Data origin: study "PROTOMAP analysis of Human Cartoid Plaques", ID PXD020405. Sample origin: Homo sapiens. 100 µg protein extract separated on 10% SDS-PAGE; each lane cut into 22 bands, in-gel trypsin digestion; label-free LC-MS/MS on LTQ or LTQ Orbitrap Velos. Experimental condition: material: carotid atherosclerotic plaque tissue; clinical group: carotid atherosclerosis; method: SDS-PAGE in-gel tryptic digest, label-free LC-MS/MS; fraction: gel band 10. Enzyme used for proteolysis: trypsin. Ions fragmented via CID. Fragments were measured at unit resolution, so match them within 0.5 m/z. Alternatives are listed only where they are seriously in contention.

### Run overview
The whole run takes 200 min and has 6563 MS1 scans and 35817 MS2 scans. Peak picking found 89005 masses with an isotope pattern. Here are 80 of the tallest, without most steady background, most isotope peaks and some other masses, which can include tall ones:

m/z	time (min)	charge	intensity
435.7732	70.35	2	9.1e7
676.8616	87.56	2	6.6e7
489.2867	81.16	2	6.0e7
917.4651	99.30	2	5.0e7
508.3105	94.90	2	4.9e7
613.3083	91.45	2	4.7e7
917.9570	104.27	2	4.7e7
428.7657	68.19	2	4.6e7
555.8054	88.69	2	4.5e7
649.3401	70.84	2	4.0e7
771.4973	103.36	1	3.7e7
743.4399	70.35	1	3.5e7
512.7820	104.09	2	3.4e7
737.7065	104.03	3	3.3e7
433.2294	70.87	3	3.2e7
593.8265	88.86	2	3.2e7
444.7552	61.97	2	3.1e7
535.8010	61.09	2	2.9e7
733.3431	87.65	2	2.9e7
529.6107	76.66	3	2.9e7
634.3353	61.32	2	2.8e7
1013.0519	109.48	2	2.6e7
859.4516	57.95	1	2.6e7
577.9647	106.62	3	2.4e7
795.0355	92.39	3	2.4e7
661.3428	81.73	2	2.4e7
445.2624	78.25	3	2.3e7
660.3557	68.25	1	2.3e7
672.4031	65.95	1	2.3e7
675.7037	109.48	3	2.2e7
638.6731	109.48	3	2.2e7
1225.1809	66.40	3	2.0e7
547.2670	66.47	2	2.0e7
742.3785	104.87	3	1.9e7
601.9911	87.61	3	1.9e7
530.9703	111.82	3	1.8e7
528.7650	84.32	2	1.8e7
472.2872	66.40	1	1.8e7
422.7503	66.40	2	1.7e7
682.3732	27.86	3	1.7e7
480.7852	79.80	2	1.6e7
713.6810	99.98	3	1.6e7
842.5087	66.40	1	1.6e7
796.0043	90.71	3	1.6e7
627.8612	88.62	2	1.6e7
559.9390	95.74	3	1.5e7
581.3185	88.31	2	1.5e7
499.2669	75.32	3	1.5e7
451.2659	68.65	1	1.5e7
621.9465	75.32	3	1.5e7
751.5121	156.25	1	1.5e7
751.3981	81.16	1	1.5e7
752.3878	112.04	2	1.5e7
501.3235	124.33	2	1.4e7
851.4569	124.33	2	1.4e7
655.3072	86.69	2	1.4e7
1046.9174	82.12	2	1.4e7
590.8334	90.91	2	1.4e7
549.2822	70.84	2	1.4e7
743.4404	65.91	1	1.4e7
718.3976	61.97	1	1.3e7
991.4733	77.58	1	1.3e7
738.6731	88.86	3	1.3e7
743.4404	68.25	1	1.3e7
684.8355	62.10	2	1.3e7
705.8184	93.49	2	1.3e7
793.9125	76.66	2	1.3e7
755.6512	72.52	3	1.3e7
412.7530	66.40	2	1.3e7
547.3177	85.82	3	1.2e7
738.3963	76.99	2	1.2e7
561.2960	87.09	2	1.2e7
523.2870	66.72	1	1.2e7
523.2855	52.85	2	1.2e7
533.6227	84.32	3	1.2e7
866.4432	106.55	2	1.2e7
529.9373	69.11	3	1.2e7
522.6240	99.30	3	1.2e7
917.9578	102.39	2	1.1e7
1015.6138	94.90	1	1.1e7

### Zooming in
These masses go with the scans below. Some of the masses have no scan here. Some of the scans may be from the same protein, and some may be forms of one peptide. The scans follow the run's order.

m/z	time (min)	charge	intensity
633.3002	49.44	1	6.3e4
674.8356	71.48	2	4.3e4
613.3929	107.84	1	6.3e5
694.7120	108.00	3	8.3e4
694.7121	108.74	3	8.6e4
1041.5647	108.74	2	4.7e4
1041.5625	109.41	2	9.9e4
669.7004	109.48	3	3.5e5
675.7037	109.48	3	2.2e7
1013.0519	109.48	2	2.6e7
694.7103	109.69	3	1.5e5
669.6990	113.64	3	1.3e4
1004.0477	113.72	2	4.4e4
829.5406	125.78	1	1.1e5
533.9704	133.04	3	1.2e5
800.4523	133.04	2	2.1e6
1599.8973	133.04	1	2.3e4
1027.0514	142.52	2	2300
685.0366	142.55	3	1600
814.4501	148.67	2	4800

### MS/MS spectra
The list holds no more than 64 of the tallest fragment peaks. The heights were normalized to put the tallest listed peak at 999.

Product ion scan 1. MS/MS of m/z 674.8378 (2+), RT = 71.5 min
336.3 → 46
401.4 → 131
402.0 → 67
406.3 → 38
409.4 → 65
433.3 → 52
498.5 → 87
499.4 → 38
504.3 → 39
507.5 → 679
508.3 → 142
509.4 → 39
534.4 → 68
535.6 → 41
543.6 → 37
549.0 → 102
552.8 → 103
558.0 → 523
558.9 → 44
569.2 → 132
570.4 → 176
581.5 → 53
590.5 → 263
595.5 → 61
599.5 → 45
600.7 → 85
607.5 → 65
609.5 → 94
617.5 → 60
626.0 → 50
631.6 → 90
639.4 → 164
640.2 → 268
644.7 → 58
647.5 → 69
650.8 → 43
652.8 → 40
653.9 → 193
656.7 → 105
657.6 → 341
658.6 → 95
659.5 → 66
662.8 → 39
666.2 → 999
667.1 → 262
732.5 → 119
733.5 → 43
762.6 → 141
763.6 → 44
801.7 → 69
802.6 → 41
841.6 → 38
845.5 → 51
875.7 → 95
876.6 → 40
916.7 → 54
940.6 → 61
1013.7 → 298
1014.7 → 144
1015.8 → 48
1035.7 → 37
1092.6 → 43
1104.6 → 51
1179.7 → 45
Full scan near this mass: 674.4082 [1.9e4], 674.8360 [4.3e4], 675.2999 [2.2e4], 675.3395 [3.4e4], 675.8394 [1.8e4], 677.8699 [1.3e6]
Candidates, best first:
* SFTPDH[+57.0215]VVYAR (70%)
Peaks accounted for: 336.3 = b3; 401.4 = y6^2+; 409.4 = y3; 433.3 = b4; 498.5 = y8-H2O^2+; 507.5 = y8^2+; 549.0 = y9-H2O^2+; 558.0 = y9^2+; 631.6 = y10^2+; 666.2 = precursor-H2O^2+; 940.6 = b8; 1013.7 = y8; 1014.7 = y8 13C

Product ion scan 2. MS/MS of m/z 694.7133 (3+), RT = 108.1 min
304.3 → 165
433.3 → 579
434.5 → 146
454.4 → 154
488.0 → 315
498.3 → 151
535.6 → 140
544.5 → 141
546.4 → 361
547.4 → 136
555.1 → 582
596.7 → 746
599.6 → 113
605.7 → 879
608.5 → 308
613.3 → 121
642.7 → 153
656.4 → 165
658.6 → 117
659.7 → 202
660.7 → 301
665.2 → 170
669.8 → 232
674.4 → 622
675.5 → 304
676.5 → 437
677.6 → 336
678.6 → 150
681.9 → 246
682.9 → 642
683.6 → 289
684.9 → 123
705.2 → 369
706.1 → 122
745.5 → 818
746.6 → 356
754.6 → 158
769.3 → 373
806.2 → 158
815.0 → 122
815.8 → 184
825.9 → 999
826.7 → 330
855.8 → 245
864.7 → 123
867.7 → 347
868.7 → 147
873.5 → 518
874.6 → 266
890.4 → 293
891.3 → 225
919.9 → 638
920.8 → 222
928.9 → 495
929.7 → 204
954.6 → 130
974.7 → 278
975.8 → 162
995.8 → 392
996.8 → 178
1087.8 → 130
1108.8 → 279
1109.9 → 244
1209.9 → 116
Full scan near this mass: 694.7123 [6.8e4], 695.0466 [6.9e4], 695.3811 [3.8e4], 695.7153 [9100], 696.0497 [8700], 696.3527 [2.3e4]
Candidates, best first:
* IIGAVD[+57.0215]QIQLTQAQLEER (70%)
Peaks accounted for: 304.3 = y2; 433.3 = y3; 434.5 = y3 13C; 454.4 = b5; 488.0 = y8^2+; 498.3 = b9^2+; 535.6 = y9-H2O^2+; 544.5 = y9^2+; 546.4 = y4; 547.4 = y4 13C; 555.1 = b10^2+; 596.7 = b11-H2O^2+; 605.7 = b11^2+; 608.5 = y10^2+; 660.7 = b12-H2O^2+; 665.2 = y11^2+; 669.8 = b12^2+; 674.4 = y5; 675.5 = y5 13C; 705.2 = b13^2+; 745.5 = y6; 746.6 = y6 13C; 754.6 = b7; 769.3 = b14^2+; 806.2 = y13-H2O^2+; 815.0 = y13^2+; 825.9 = b15^2+; 864.7 = y14^2+; 867.7 = b8; 868.7 = b8 13C; 873.5 = y7; 874.6 = y7 13C; 890.4 = b16^2+; 928.9 = y16^2+; 954.6 = b17^2+; 974.7 = y8; 975.8 = y8 13C; 995.8 = b9; 996.8 = b9 13C; 1087.8 = y9; 1108.8 = b10; 1109.9 = b10 13C; 1209.9 = b11

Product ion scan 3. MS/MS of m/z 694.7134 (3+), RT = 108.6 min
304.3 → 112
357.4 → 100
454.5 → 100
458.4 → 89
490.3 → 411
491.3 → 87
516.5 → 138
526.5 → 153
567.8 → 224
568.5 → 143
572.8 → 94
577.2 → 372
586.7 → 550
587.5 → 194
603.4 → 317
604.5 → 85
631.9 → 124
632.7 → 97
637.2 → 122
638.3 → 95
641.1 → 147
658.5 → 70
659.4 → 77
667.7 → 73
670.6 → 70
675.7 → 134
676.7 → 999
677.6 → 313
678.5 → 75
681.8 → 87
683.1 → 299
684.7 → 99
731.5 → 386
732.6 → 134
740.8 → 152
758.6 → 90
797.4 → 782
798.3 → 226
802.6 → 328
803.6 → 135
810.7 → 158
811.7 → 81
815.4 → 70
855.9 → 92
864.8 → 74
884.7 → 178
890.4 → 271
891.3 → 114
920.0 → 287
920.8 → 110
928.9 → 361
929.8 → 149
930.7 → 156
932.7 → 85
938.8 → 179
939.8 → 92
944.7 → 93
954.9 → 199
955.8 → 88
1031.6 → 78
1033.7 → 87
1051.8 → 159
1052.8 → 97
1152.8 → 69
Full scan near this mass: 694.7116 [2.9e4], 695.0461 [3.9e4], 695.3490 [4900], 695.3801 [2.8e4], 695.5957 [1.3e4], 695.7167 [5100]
Candidates, best first:
* IIGAVDQIQLTQAQLE[+57.0215]ER (75%)
* IIGAVDQIQLTQAQLEE[+57.0215]R (10%)
The peaks do not settle the modification site.
Peaks accounted for (best match): 304.3 = y2; 454.5 = b5; 490.3 = y3; 491.3 = y3 13C; 516.5 = y8^2+; 526.5 = b10^2+; 572.8 = y9^2+; 577.2 = b11^2+; 603.4 = y4; 604.5 = y4 13C; 637.2 = y10^2+; 641.1 = b12^2+; 667.7 = b13-H2O^2+; 676.7 = b13^2+; 731.5 = y5; 732.6 = y5 13C; 740.8 = b14^2+; 797.4 = b15^2+; 802.6 = y6; 803.6 = y6 13C; 810.7 = b8; 811.7 = b8 13C; 815.4 = y13^2+; 864.8 = y14^2+; 890.4 = b16^2+; 928.9 = y16^2+; 930.7 = y7; 938.8 = b9; 939.8 = b9 13C; 954.9 = b17^2+; 1031.6 = y8; 1033.7 = b10-H2O; 1051.8 = b10; 1052.8 = b10 13C; 1152.8 = b11

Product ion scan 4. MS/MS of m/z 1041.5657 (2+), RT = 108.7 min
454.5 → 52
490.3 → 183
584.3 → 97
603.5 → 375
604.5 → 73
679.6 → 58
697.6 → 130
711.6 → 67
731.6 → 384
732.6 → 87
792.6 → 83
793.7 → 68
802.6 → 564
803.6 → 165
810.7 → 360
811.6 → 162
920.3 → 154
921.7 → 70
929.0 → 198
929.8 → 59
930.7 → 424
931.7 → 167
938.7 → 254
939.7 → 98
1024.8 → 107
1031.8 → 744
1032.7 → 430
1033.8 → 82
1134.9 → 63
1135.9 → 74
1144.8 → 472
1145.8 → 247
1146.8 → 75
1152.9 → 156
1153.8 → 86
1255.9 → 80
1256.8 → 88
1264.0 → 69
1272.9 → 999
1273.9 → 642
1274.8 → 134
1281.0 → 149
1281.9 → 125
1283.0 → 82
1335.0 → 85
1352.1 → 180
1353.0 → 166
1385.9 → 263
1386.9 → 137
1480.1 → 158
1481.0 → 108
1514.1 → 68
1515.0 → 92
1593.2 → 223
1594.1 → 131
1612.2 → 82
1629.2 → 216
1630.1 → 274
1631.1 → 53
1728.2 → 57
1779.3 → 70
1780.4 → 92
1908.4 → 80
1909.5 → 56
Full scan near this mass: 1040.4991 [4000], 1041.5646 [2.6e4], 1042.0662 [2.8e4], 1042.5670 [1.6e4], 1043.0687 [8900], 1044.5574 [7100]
Candidates, best first:
* IIGAVDQIQLTQAQLE[+57.0215]ER (55%)
* IIGAVDQIQLTQAQLEE[+57.0215]R (35%)
The peaks do not settle the modification site.
Peaks accounted for (best match): 454.5 = b5; 603.5 = y4; 604.5 = y4 13C; 679.6 = b7-H2O; 697.6 = b7; 731.6 = y5; 732.6 = y5 13C; 792.6 = b8-H2O; 802.6 = y6; 803.6 = y6 13C; 810.7 = b8; 811.6 = b8 13C; 921.7 = b9-NH3; 929.0 = y16^2+; 930.7 = y7; 931.7 = y7 13C; 938.7 = b9; 939.7 = b9 13C; 1031.8 = y8; 1134.9 = b11-H2O; 1135.9 = b11-NH3; 1144.8 = y9; 1145.8 = y9 13C; 1152.9 = b11; 1153.8 = b11 13C; 1255.9 = y10-NH3; 1264.0 = b12-NH3; 1272.9 = y10; 1273.9 = y10 13C; 1281.0 = b12; 1281.9 = b12 13C; 1335.0 = b13-NH3; 1352.1 = b13; 1353.0 = b13 13C; 1385.9 = y11; 1386.9 = y11 13C; 1480.1 = b14; 1481.0 = b14 13C; 1514.1 = y12; 1593.2 = b15; 1594.1 = b15 13C; 1629.2 = y13; 1728.2 = y14; 1779.3 = b16; 1780.4 = b16 13C

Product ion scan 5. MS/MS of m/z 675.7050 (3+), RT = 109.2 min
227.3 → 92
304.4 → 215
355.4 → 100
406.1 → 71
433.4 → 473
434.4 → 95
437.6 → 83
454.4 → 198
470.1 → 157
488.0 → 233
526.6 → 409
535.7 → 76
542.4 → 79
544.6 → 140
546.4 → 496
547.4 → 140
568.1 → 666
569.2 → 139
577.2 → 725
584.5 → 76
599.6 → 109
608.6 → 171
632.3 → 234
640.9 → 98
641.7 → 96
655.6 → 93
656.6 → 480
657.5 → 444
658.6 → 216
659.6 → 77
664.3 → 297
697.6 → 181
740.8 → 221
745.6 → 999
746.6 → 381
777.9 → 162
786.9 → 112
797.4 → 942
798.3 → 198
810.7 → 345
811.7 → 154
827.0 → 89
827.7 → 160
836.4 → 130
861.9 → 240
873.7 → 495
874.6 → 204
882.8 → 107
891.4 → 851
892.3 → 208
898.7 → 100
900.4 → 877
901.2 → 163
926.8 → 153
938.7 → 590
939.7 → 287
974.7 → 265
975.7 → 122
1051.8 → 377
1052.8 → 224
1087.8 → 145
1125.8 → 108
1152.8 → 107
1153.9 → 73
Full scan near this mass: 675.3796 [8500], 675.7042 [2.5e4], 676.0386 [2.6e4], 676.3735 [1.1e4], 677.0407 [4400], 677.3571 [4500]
Candidates, best first:
* IIGAVDQIQLTQAQLEER (99%)
Peaks accounted for: 227.3 = b2; 304.4 = y2; 355.4 = b4; 406.1 = b8^2+; 433.4 = y3; 434.4 = y3 13C; 437.6 = y7^2+; 454.4 = b5; 470.1 = b9^2+; 488.0 = y8^2+; 526.6 = b10^2+; 535.7 = y9-H2O^2+; 544.6 = y9^2+; 546.4 = y4; 547.4 = y4 13C; 568.1 = b11-H2O^2+; 577.2 = b11^2+; 599.6 = y10-H2O^2+; 608.6 = y10^2+; 632.3 = b12-H2O^2+; 697.6 = b7; 740.8 = b14^2+; 745.6 = y6; 746.6 = y6 13C; 786.9 = y13^2+; 797.4 = b15^2+; 810.7 = b8; 811.7 = b8 13C; 836.4 = y14^2+; 861.9 = b16^2+; 873.7 = y7; 874.6 = y7 13C; 900.4 = y16^2+; 938.7 = b9; 939.7 = b9 13C; 974.7 = y8; 975.7 = y8 13C; 1051.8 = b10; 1052.8 = b10 13C; 1087.8 = y9; 1152.8 = b11; 1153.9 = b11 13C

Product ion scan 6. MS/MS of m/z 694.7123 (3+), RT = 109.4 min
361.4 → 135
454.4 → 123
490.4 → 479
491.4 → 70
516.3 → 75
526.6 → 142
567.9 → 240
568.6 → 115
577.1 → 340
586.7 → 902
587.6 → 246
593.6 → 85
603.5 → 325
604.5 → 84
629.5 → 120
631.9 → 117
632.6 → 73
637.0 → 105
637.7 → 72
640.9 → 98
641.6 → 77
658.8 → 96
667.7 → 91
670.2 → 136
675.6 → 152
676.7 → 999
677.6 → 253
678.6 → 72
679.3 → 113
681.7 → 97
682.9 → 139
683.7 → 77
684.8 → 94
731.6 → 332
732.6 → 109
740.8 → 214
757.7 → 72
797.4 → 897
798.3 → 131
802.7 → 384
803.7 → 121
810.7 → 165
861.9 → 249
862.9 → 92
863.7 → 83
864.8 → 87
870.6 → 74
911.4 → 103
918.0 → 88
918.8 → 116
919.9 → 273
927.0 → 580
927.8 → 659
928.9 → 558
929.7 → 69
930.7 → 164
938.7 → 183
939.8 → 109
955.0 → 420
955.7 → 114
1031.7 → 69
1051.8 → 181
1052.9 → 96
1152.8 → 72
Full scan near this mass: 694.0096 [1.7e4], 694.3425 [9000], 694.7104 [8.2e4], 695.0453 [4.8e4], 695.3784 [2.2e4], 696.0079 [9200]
Against scan 5, this peptide measures about 57.02 Da heavier. Recurring here: scan 5's b9, b10, b10^2+, b11, b11^2+, b14^2+, b15^2+ and b16^2+. Moved by the same mass: that scan's y2 to 361.4, y3 to 490.4, y4 to 603.5, y6 to 802.7, y7 to 930.7.
Candidates, best first:
* IIGAVDQIQLTQAQLEE[+57.0215]R (65%)
* IIGAVDQIQLTQAQLE[+57.0215]ER (10%)
The peaks do not settle the modification site.
Peaks accounted for (best match): 361.4 = y2; 454.4 = b5; 490.4 = y3; 491.4 = y3 13C; 516.3 = y8^2+; 526.6 = b10^2+; 577.1 = b11^2+; 603.5 = y4; 604.5 = y4 13C; 637.0 = y10^2+; 667.7 = b13-H2O^2+; 676.7 = b13^2+; 731.6 = y5; 732.6 = y5 13C; 740.8 = b14^2+; 757.7 = y12^2+; 797.4 = b15^2+; 802.7 = y6; 803.7 = y6 13C; 810.7 = b8; 861.9 = b16^2+; 864.8 = y14^2+; 930.7 = y7; 938.7 = b9; 939.8 = b9 13C; 955.0 = b17^2+; 1031.7 = y8; 1051.8 = b10; 1052.9 = b10 13C; 1152.8 = b11

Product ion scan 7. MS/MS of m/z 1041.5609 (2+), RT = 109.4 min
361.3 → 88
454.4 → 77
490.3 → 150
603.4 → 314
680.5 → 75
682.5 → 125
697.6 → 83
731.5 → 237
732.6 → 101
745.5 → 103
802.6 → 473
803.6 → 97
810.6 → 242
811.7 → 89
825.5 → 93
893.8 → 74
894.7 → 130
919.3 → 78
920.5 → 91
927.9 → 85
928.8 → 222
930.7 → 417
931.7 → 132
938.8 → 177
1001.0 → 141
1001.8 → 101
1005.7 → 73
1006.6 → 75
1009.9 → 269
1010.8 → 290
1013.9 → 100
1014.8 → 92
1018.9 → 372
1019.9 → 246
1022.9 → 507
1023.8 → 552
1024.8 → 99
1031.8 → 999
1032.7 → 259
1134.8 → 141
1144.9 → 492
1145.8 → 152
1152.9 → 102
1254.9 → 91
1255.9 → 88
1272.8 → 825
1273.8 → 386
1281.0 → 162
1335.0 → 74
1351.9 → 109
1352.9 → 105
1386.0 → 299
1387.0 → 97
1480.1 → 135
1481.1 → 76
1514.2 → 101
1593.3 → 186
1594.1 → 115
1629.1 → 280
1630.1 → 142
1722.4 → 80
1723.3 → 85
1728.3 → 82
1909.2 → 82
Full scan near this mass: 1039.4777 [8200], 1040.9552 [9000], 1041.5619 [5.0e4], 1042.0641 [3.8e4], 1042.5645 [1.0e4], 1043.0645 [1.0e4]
Compared with scan 5, the neutral mass is about 57.01 Da heavier. Shared peaks include scan 5's b5, b7, b8, b9 and b11. Moved by the same mass: that scan's y2 to 361.3, y3 to 490.3, y4 to 603.4, y6 to 802.6, y7 to 930.7.
Candidates, best first:
* IIGAVDQIQLTQAQLEE[+57.0215]R (60%)
* IIGAVDQIQLTQAQLE[+57.0215]ER (15%)
The peaks do not settle the modification site.
Peaks accounted for (best match): 361.3 = y2; 454.4 = b5; 490.3 = y3; 603.4 = y4; 680.5 = b7-NH3; 697.6 = b7; 731.5 = y5; 732.6 = y5 13C; 802.6 = y6; 803.6 = y6 13C; 810.6 = b8; 811.7 = b8 13C; 928.8 = y16^2+; 930.7 = y7; 931.7 = y7 13C; 938.8 = b9; 1031.8 = y8; 1032.7 = y8 13C; 1134.8 = b11-H2O; 1144.9 = y9; 1145.8 = y9 13C; 1152.9 = b11; 1254.9 = y10-H2O; 1255.9 = y10-H2O 13C; 1272.8 = y10; 1273.8 = y10 13C; 1281.0 = b12; 1335.0 = b13-NH3; 1351.9 = b13; 1352.9 = b13 13C; 1386.0 = y11; 1387.0 = y11 13C; 1480.1 = b14; 1481.1 = b14 13C; 1514.2 = y12; 1593.3 = b15; 1629.1 = y13; 1630.1 = y13 13C; 1722.4 = b16; 1723.3 = b16 13C; 1728.3 = y14

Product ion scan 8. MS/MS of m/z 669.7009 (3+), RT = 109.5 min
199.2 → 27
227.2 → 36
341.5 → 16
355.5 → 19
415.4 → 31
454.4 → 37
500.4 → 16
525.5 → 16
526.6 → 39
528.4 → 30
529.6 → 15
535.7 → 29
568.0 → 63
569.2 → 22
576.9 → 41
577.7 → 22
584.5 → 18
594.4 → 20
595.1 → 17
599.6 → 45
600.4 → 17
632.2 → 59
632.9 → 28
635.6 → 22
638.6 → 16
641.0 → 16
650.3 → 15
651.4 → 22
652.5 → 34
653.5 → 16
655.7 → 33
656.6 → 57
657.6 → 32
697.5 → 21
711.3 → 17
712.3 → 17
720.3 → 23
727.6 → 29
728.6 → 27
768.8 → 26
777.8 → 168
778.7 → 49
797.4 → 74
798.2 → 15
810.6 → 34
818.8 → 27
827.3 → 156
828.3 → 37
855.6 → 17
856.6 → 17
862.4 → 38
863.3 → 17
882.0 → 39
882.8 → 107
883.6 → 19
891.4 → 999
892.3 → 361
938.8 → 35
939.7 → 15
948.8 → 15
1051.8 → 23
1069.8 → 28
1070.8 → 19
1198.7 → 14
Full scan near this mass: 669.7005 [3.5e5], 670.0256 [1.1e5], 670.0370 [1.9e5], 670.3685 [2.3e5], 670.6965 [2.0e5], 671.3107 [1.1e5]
Candidates, best first:
* IIGAVDQIQLTQAQLE[-18.0106]ER (45%)
* IIGAVDQIQLTQAQLEE[-18.0106]R (45%)
The peaks do not settle the modification site.
Peaks accounted for (best match): 227.2 = b2; 415.4 = y3; 454.4 = b5; 528.4 = y4; 568.0 = b11-H2O^2+; 576.9 = b11^2+; 599.6 = y10^2+; 697.5 = b7; 777.8 = y13^2+; 810.6 = b8; 827.3 = y14^2+; 862.4 = y15^2+; 882.8 = y16-NH3^2+; 891.4 = y16^2+; 1051.8 = b10

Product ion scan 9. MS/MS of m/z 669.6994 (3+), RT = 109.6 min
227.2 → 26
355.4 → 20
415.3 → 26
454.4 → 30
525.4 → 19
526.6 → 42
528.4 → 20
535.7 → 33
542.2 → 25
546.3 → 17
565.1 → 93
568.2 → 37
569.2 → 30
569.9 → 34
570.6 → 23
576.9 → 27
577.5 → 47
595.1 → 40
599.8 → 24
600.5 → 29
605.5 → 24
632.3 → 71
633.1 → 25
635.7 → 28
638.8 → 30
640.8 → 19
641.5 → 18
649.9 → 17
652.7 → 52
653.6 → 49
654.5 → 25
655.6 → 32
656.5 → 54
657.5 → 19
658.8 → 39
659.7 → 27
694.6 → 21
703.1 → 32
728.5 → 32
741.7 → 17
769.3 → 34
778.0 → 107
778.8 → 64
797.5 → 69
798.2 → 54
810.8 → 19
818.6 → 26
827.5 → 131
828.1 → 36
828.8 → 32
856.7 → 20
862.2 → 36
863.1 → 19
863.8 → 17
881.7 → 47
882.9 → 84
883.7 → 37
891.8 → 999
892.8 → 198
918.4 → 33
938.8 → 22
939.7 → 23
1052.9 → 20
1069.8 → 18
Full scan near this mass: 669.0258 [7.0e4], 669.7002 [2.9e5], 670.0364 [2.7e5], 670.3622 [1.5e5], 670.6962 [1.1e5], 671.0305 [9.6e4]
Candidates, best first:
* IIGAVDQIQLTQAQLEE[-18.0106]R (40%)
* IIGAVDQIQLTQAQLE[-18.0106]ER (40%)
* IIGAVDQIQLT[-18.0106]QAQLEER (5%)
The peaks do not settle the modification site.
Peaks accounted for (best match): 227.2 = b2; 355.4 = b4; 415.3 = y3; 454.4 = b5; 576.9 = b11^2+; 882.9 = y16-NH3^2+

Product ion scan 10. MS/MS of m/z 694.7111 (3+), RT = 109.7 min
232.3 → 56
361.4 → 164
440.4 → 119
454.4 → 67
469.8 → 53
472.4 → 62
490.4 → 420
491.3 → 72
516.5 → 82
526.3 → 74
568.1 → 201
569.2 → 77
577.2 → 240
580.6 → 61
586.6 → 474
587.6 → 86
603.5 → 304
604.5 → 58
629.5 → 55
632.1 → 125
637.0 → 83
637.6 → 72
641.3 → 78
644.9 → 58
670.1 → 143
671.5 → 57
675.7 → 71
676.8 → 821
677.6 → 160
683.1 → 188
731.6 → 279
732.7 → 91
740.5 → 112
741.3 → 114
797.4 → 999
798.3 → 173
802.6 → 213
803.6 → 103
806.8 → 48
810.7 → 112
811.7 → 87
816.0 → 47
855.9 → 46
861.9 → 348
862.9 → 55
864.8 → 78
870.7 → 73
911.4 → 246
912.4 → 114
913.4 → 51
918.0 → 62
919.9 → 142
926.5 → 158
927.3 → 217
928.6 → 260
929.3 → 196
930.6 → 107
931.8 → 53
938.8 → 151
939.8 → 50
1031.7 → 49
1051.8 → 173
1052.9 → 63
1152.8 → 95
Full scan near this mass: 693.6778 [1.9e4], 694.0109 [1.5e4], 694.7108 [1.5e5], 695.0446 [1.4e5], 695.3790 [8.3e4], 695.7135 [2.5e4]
Relative to scan 5, the neutral mass is about 57.02 Da heavier. Shared peaks include that scan's b8, b9, b10, b11, b11^2+, b14^2+, b15^2+ and b16^2+. Shifted by that mass: that scan's y2 to 361.4, y3 to 490.4, y4 to 603.5, y6 to 802.6, y7 to 930.6.
Candidates, best first:
* IIGAVDQIQLTQAQLEE[+57.0215]R (65%)
* IIGAVDQIQLTQAQLE[+57.0215]ER (5%)
The peaks do not settle the modification site.
Peaks accounted for (best match): 361.4 = y2; 454.4 = b5; 472.4 = y3-H2O; 490.4 = y3; 491.3 = y3 13C; 516.5 = y8^2+; 568.1 = b11-H2O^2+; 577.2 = b11^2+; 603.5 = y4; 604.5 = y4 13C; 632.1 = b12-H2O^2+; 637.0 = y10^2+; 641.3 = b12^2+; 676.8 = b13^2+; 731.6 = y5; 732.7 = y5 13C; 740.5 = b14^2+; 797.4 = b15^2+; 802.6 = y6; 803.6 = y6 13C; 810.7 = b8; 861.9 = b16^2+; 864.8 = y14^2+; 919.9 = y16-H2O^2+; 928.6 = y16^2+; 930.6 = y7; 931.8 = y7 13C; 938.8 = b9; 939.8 = b9 13C; 1031.7 = y8; 1051.8 = b10; 1052.9 = b10 13C; 1152.8 = b11

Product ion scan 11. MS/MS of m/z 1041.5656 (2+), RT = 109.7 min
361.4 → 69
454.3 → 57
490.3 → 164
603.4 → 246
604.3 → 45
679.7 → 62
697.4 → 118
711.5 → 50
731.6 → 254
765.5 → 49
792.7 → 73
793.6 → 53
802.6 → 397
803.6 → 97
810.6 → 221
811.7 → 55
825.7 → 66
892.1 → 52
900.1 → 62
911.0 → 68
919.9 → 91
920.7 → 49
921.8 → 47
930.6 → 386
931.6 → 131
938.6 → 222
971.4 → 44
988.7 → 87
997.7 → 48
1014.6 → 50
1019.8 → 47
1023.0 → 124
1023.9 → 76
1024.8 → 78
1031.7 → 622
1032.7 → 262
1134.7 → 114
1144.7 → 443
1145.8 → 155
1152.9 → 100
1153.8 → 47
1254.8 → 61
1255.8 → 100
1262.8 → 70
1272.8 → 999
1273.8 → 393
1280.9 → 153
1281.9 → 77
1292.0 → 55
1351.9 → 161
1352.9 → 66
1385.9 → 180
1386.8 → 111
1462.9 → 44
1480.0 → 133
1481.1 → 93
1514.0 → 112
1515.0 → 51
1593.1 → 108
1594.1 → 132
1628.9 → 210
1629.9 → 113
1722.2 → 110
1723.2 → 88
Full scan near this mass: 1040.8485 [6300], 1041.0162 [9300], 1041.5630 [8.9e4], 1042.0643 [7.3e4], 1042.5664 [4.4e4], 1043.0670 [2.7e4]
Against scan 5, this peptide measures about 57.02 Da heavier. The peaks in common include that scan's b5, b7, b8, b9 and b11. Moved by the same mass: that scan's y2 to 361.4, y3 to 490.3, y4 to 603.4, y6 to 802.6, y7 to 930.6.
Candidates, best first:
* IIGAVDQIQLTQAQLEE[+57.0215]R (60%)
* IIGAVDQIQLTQAQLE[+57.0215]ER (15%)
The peaks do not settle the modification site.
Peaks accounted for (best match): 361.4 = y2; 454.3 = b5; 490.3 = y3; 603.4 = y4; 604.3 = y4 13C; 679.7 = b7-H2O; 697.4 = b7; 731.6 = y5; 792.7 = b8-H2O; 802.6 = y6; 803.6 = y6 13C; 810.6 = b8; 811.7 = b8 13C; 900.1 = y15^2+; 930.6 = y7; 931.6 = y7 13C; 938.6 = b9; 1014.6 = y8-NH3; 1031.7 = y8; 1134.7 = b11-H2O; 1144.7 = y9; 1145.8 = y9 13C; 1152.9 = b11; 1153.8 = b11 13C; 1254.8 = y10-H2O; 1255.8 = y10-NH3; 1262.8 = b12-H2O; 1272.8 = y10; 1273.8 = y10 13C; 1280.9 = b12; 1281.9 = b12 13C; 1351.9 = b13; 1352.9 = b13 13C; 1385.9 = y11; 1386.8 = y11 13C; 1462.9 = b14-NH3; 1480.0 = b14; 1481.1 = b14 13C; 1514.0 = y12; 1515.0 = y12 13C; 1593.1 = b15; 1594.1 = b15 13C; 1628.9 = y13; 1629.9 = y13 13C; 1722.2 = b16; 1723.2 = b16 13C

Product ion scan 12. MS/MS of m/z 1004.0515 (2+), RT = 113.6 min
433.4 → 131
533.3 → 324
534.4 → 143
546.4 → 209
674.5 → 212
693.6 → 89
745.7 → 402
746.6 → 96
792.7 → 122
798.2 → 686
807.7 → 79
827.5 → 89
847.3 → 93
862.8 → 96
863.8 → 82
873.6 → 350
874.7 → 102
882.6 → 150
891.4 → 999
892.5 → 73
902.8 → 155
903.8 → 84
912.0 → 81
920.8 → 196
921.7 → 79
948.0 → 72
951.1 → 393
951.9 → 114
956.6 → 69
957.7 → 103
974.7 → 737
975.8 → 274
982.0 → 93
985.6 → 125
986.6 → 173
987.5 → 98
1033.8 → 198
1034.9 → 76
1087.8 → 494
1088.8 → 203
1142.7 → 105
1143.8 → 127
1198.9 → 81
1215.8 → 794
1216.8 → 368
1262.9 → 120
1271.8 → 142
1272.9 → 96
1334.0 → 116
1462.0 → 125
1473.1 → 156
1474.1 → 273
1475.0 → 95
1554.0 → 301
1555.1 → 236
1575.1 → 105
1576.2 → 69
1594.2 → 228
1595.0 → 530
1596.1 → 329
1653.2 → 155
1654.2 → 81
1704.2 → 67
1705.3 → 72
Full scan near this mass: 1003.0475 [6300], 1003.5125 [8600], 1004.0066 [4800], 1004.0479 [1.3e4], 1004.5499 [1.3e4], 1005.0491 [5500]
Against scan 5, the neutral mass is about 18.00 Da lighter. Shared peaks include that scan's y3, y4, y6, y7, y8 and y9. Moved by the same mass, divided by the ion's charge: that scan's b8 to 792.7, b9 to 920.8, b10 to 1033.8, y16^2+ to 891.4.
Candidates, best first:
* IIGAVD[-18.0106]QIQLTQAQLEER (85%)
Peaks accounted for: 433.4 = y3; 546.4 = y4; 674.5 = y5; 745.7 = y6; 746.6 = y6 13C; 792.7 = b8; 862.8 = y15^2+; 873.6 = y7; 874.7 = y7 13C; 891.4 = y16^2+; 902.8 = b9-H2O; 903.8 = b9-H2O 13C; 920.8 = b9; 921.7 = b9 13C; 948.0 = y17^2+; 956.6 = y8-H2O; 957.7 = y8-NH3; 974.7 = y8; 975.8 = y8 13C; 1033.8 = b10; 1034.9 = b10 13C; 1087.8 = y9; 1088.8 = y9 13C; 1198.9 = y10-NH3; 1215.8 = y10; 1216.8 = y10 13C; 1262.9 = b12; 1334.0 = b13; 1462.0 = b14; 1554.0 = y13; 1555.1 = y13 13C; 1575.1 = b15; 1576.2 = b15 13C; 1704.2 = b16; 1705.3 = b16 13C

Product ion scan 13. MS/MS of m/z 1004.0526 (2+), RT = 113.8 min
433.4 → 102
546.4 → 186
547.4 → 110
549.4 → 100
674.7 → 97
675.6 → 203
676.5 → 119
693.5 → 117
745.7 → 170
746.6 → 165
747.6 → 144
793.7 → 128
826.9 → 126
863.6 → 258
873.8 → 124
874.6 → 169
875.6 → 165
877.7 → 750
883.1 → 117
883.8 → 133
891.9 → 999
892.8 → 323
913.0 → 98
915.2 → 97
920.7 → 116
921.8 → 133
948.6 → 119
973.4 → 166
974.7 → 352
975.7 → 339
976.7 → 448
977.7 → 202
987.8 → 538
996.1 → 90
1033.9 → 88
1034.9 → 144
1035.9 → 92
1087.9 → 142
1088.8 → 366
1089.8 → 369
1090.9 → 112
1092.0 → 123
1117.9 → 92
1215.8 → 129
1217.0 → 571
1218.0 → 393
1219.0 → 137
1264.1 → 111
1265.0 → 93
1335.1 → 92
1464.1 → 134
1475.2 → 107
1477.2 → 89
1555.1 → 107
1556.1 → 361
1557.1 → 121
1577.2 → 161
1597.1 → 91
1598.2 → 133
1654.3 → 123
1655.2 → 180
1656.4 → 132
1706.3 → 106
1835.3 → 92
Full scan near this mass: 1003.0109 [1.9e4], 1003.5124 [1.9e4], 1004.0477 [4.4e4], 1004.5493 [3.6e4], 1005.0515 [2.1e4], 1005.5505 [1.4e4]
Candidates, best first:
* IIGAVD[-18.0106]QIQLTQAQLEER (35%)
Peaks accounted for: 433.4 = y3; 546.4 = y4; 674.7 = y5; 745.7 = y6; 873.8 = y7; 920.7 = b9; 974.7 = y8; 1033.9 = b10; 1087.9 = y9; 1117.9 = b11-NH3; 1215.8 = y10

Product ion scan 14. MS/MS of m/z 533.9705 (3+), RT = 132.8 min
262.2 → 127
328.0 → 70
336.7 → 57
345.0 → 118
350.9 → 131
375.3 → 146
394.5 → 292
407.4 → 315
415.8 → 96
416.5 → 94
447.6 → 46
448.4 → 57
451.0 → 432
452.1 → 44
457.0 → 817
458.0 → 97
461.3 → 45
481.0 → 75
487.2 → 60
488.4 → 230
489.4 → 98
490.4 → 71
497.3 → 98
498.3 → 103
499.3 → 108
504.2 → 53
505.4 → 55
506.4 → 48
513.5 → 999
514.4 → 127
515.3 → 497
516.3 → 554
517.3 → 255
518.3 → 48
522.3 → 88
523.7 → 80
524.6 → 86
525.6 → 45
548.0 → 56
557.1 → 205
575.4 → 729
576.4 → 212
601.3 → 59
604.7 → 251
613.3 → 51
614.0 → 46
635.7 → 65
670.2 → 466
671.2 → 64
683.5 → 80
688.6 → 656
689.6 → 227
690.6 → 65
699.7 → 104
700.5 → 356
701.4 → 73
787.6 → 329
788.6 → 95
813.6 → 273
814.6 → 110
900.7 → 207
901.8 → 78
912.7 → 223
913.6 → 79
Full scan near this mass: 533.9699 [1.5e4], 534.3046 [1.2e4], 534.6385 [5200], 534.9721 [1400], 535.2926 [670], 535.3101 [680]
Candidates, best first:
* SDQVNGVLVLSLLDK (99%)
Peaks accounted for: 262.2 = y2; 345.0 = y6^2+; 350.9 = b7^2+; 375.3 = y3; 394.5 = y7^2+; 407.4 = b8^2+; 451.0 = y8^2+; 457.0 = b9^2+; 488.4 = y4; 489.4 = y4 13C; 513.5 = b10^2+; 548.0 = b11-H2O^2+; 557.1 = b11^2+; 575.4 = y5; 576.4 = y5 13C; 601.3 = b6; 604.7 = b12-H2O^2+; 635.7 = y12^2+; 670.2 = b13^2+; 683.5 = b7-NH3; 688.6 = y6; 689.6 = y6 13C; 699.7 = y13^2+; 700.5 = b7; 701.4 = b7 13C; 787.6 = y7; 788.6 = y7 13C; 813.6 = b8; 814.6 = b8 13C; 900.7 = y8; 901.8 = y8 13C; 912.7 = b9; 913.6 = b9 13C

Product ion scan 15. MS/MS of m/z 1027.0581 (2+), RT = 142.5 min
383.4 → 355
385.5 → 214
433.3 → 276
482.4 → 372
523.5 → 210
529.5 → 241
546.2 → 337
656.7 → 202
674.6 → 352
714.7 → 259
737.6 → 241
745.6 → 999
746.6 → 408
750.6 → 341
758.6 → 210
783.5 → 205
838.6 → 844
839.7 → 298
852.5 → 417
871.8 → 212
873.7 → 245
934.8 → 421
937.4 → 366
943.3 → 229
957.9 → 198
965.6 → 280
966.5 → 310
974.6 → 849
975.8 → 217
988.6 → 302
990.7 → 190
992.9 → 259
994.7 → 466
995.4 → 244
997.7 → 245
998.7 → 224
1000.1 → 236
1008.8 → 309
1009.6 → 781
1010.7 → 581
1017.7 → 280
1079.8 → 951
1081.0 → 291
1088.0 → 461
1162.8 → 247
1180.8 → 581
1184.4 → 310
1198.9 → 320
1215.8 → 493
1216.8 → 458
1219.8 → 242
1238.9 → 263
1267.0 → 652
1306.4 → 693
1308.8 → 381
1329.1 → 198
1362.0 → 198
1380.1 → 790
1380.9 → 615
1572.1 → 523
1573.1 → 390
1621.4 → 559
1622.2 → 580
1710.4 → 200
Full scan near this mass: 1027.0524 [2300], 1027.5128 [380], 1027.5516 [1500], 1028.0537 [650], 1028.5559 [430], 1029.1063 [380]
Relative to scan 5, this peptide measures about 28.01 Da heavier. Shared peaks include scan 5's y3, y6, y7 and y8. Moved by the same mass: scan 5's b4 to 383.4, b5 to 482.4, b8 to 838.6, b10 to 1079.8, b11 to 1180.8.
Candidates, best first:
* [+27.9949]-IIGAVDQIQLTQAQLEER (90%)
Peaks accounted for: 383.4 = b4; 433.3 = y3; 482.4 = b5; 529.5 = y4-NH3; 674.6 = y5; 745.6 = y6; 746.6 = y6 13C; 838.6 = b8; 839.7 = b8 13C; 871.8 = y15^2+; 873.7 = y7; 974.6 = y8; 975.8 = y8 13C; 1079.8 = b10; 1162.8 = b11-H2O; 1180.8 = b11; 1215.8 = y10; 1216.8 = y10 13C; 1308.8 = b12; 1329.1 = y11; 1362.0 = b13-H2O; 1572.1 = y13; 1573.1 = y13 13C

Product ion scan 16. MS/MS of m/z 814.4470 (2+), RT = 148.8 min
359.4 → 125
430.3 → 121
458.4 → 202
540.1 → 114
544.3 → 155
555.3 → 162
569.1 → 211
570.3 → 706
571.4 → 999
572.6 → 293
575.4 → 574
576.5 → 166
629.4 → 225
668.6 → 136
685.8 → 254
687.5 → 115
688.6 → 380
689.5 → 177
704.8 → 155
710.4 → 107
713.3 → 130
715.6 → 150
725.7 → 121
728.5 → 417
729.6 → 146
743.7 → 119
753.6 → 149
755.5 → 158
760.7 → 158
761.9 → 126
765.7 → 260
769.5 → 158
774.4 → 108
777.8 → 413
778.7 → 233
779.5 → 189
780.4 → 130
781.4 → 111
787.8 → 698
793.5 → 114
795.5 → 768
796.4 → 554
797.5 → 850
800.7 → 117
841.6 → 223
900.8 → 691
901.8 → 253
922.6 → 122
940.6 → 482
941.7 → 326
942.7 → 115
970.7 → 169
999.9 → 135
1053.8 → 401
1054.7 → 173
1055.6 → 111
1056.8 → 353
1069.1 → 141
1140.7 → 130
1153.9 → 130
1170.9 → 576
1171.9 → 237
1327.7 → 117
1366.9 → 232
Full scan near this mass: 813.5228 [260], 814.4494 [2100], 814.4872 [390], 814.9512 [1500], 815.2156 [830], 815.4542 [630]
Relative to scan 14, this peptide measures about 27.99 Da heavier. Recurring here: that scan's y5, y6, y7 and y8. Moved by the same mass: scan 14's b6 to 629.4, b7 to 728.5, b8 to 841.6, b9 to 940.6.
Candidates, best first:
* [+27.9949]-SDQVNGVLVLSLLDK (60%)
Peaks accounted for: 359.4 = b3; 430.3 = a4; 458.4 = b4; 555.3 = b5-NH3; 575.4 = y5; 576.5 = y5 13C; 629.4 = b6; 688.6 = y6; 689.5 = y6 13C; 710.4 = b7-H2O; 728.5 = b7; 729.6 = b7 13C; 787.8 = y7; 841.6 = b8; 900.8 = y8; 901.8 = y8 13C; 922.6 = b9-H2O; 940.6 = b9; 941.7 = b9 13C; 999.9 = y9; 1053.8 = b10; 1054.7 = b10 13C; 1056.8 = y10; 1140.7 = b11; 1170.9 = y11; 1171.9 = y11 13C; 1366.9 = b13

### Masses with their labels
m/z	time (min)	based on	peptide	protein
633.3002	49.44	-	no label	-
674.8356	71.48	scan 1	SFTPDH[+57.0215]VVYAR (uncertain)	CAVIN1, if the peptide is right
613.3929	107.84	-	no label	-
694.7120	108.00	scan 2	IIGAVD[+57.0215]QIQLTQAQLEER (uncertain)	CAVIN1, if the peptide is right
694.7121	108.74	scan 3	IIGAVDQIQLTQAQLE[+57.0215]ER (site uncertain)	CAVIN1
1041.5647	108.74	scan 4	IIGAVDQIQLTQAQLE[+57.0215]ER (site uncertain)	CAVIN1
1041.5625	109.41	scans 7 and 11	IIGAVDQIQLTQAQLEE[+57.0215]R (uncertain)	CAVIN1, if the peptide is right
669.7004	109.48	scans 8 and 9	IIGAVDQIQLTQAQLE[-18.0106]ER (site uncertain)	CAVIN1
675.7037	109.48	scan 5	IIGAVDQIQLTQAQLEER	CAVIN1
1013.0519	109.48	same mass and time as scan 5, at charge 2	IIGAVDQIQLTQAQLEER	CAVIN1
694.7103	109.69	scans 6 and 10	IIGAVDQIQLTQAQLEE[+57.0215]R (uncertain)	CAVIN1, if the peptide is right
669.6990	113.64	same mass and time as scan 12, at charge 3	IIGAVD[-18.0106]QIQLTQAQLEER	CAVIN1
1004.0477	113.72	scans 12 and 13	IIGAVD[-18.0106]QIQLTQAQLEER	CAVIN1
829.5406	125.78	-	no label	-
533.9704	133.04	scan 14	SDQVNGVLVLSLLDK	CAVIN1
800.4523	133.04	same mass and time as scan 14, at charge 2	SDQVNGVLVLSLLDK	CAVIN1
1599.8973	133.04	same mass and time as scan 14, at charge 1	SDQVNGVLVLSLLDK	CAVIN1
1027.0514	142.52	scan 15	[+27.9949]-IIGAVDQIQLTQAQLEER	CAVIN1
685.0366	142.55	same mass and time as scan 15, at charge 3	[+27.9949]-IIGAVDQIQLTQAQLEER	CAVIN1
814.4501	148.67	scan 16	[+27.9949]-SDQVNGVLVLSLLDK (uncertain)	CAVIN1, if the peptide is right

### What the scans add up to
- Scans 3, 4, 5, 8, 9, 12, 14 and 15: 2 peptides of Caveolae-associated protein 1 (CAVIN1, Q6NZI2). These scans cover residues 46-78 of its 390 residues. Scans 1, 2, 6, 7, 10, 11, 13 and 16 may belong here too.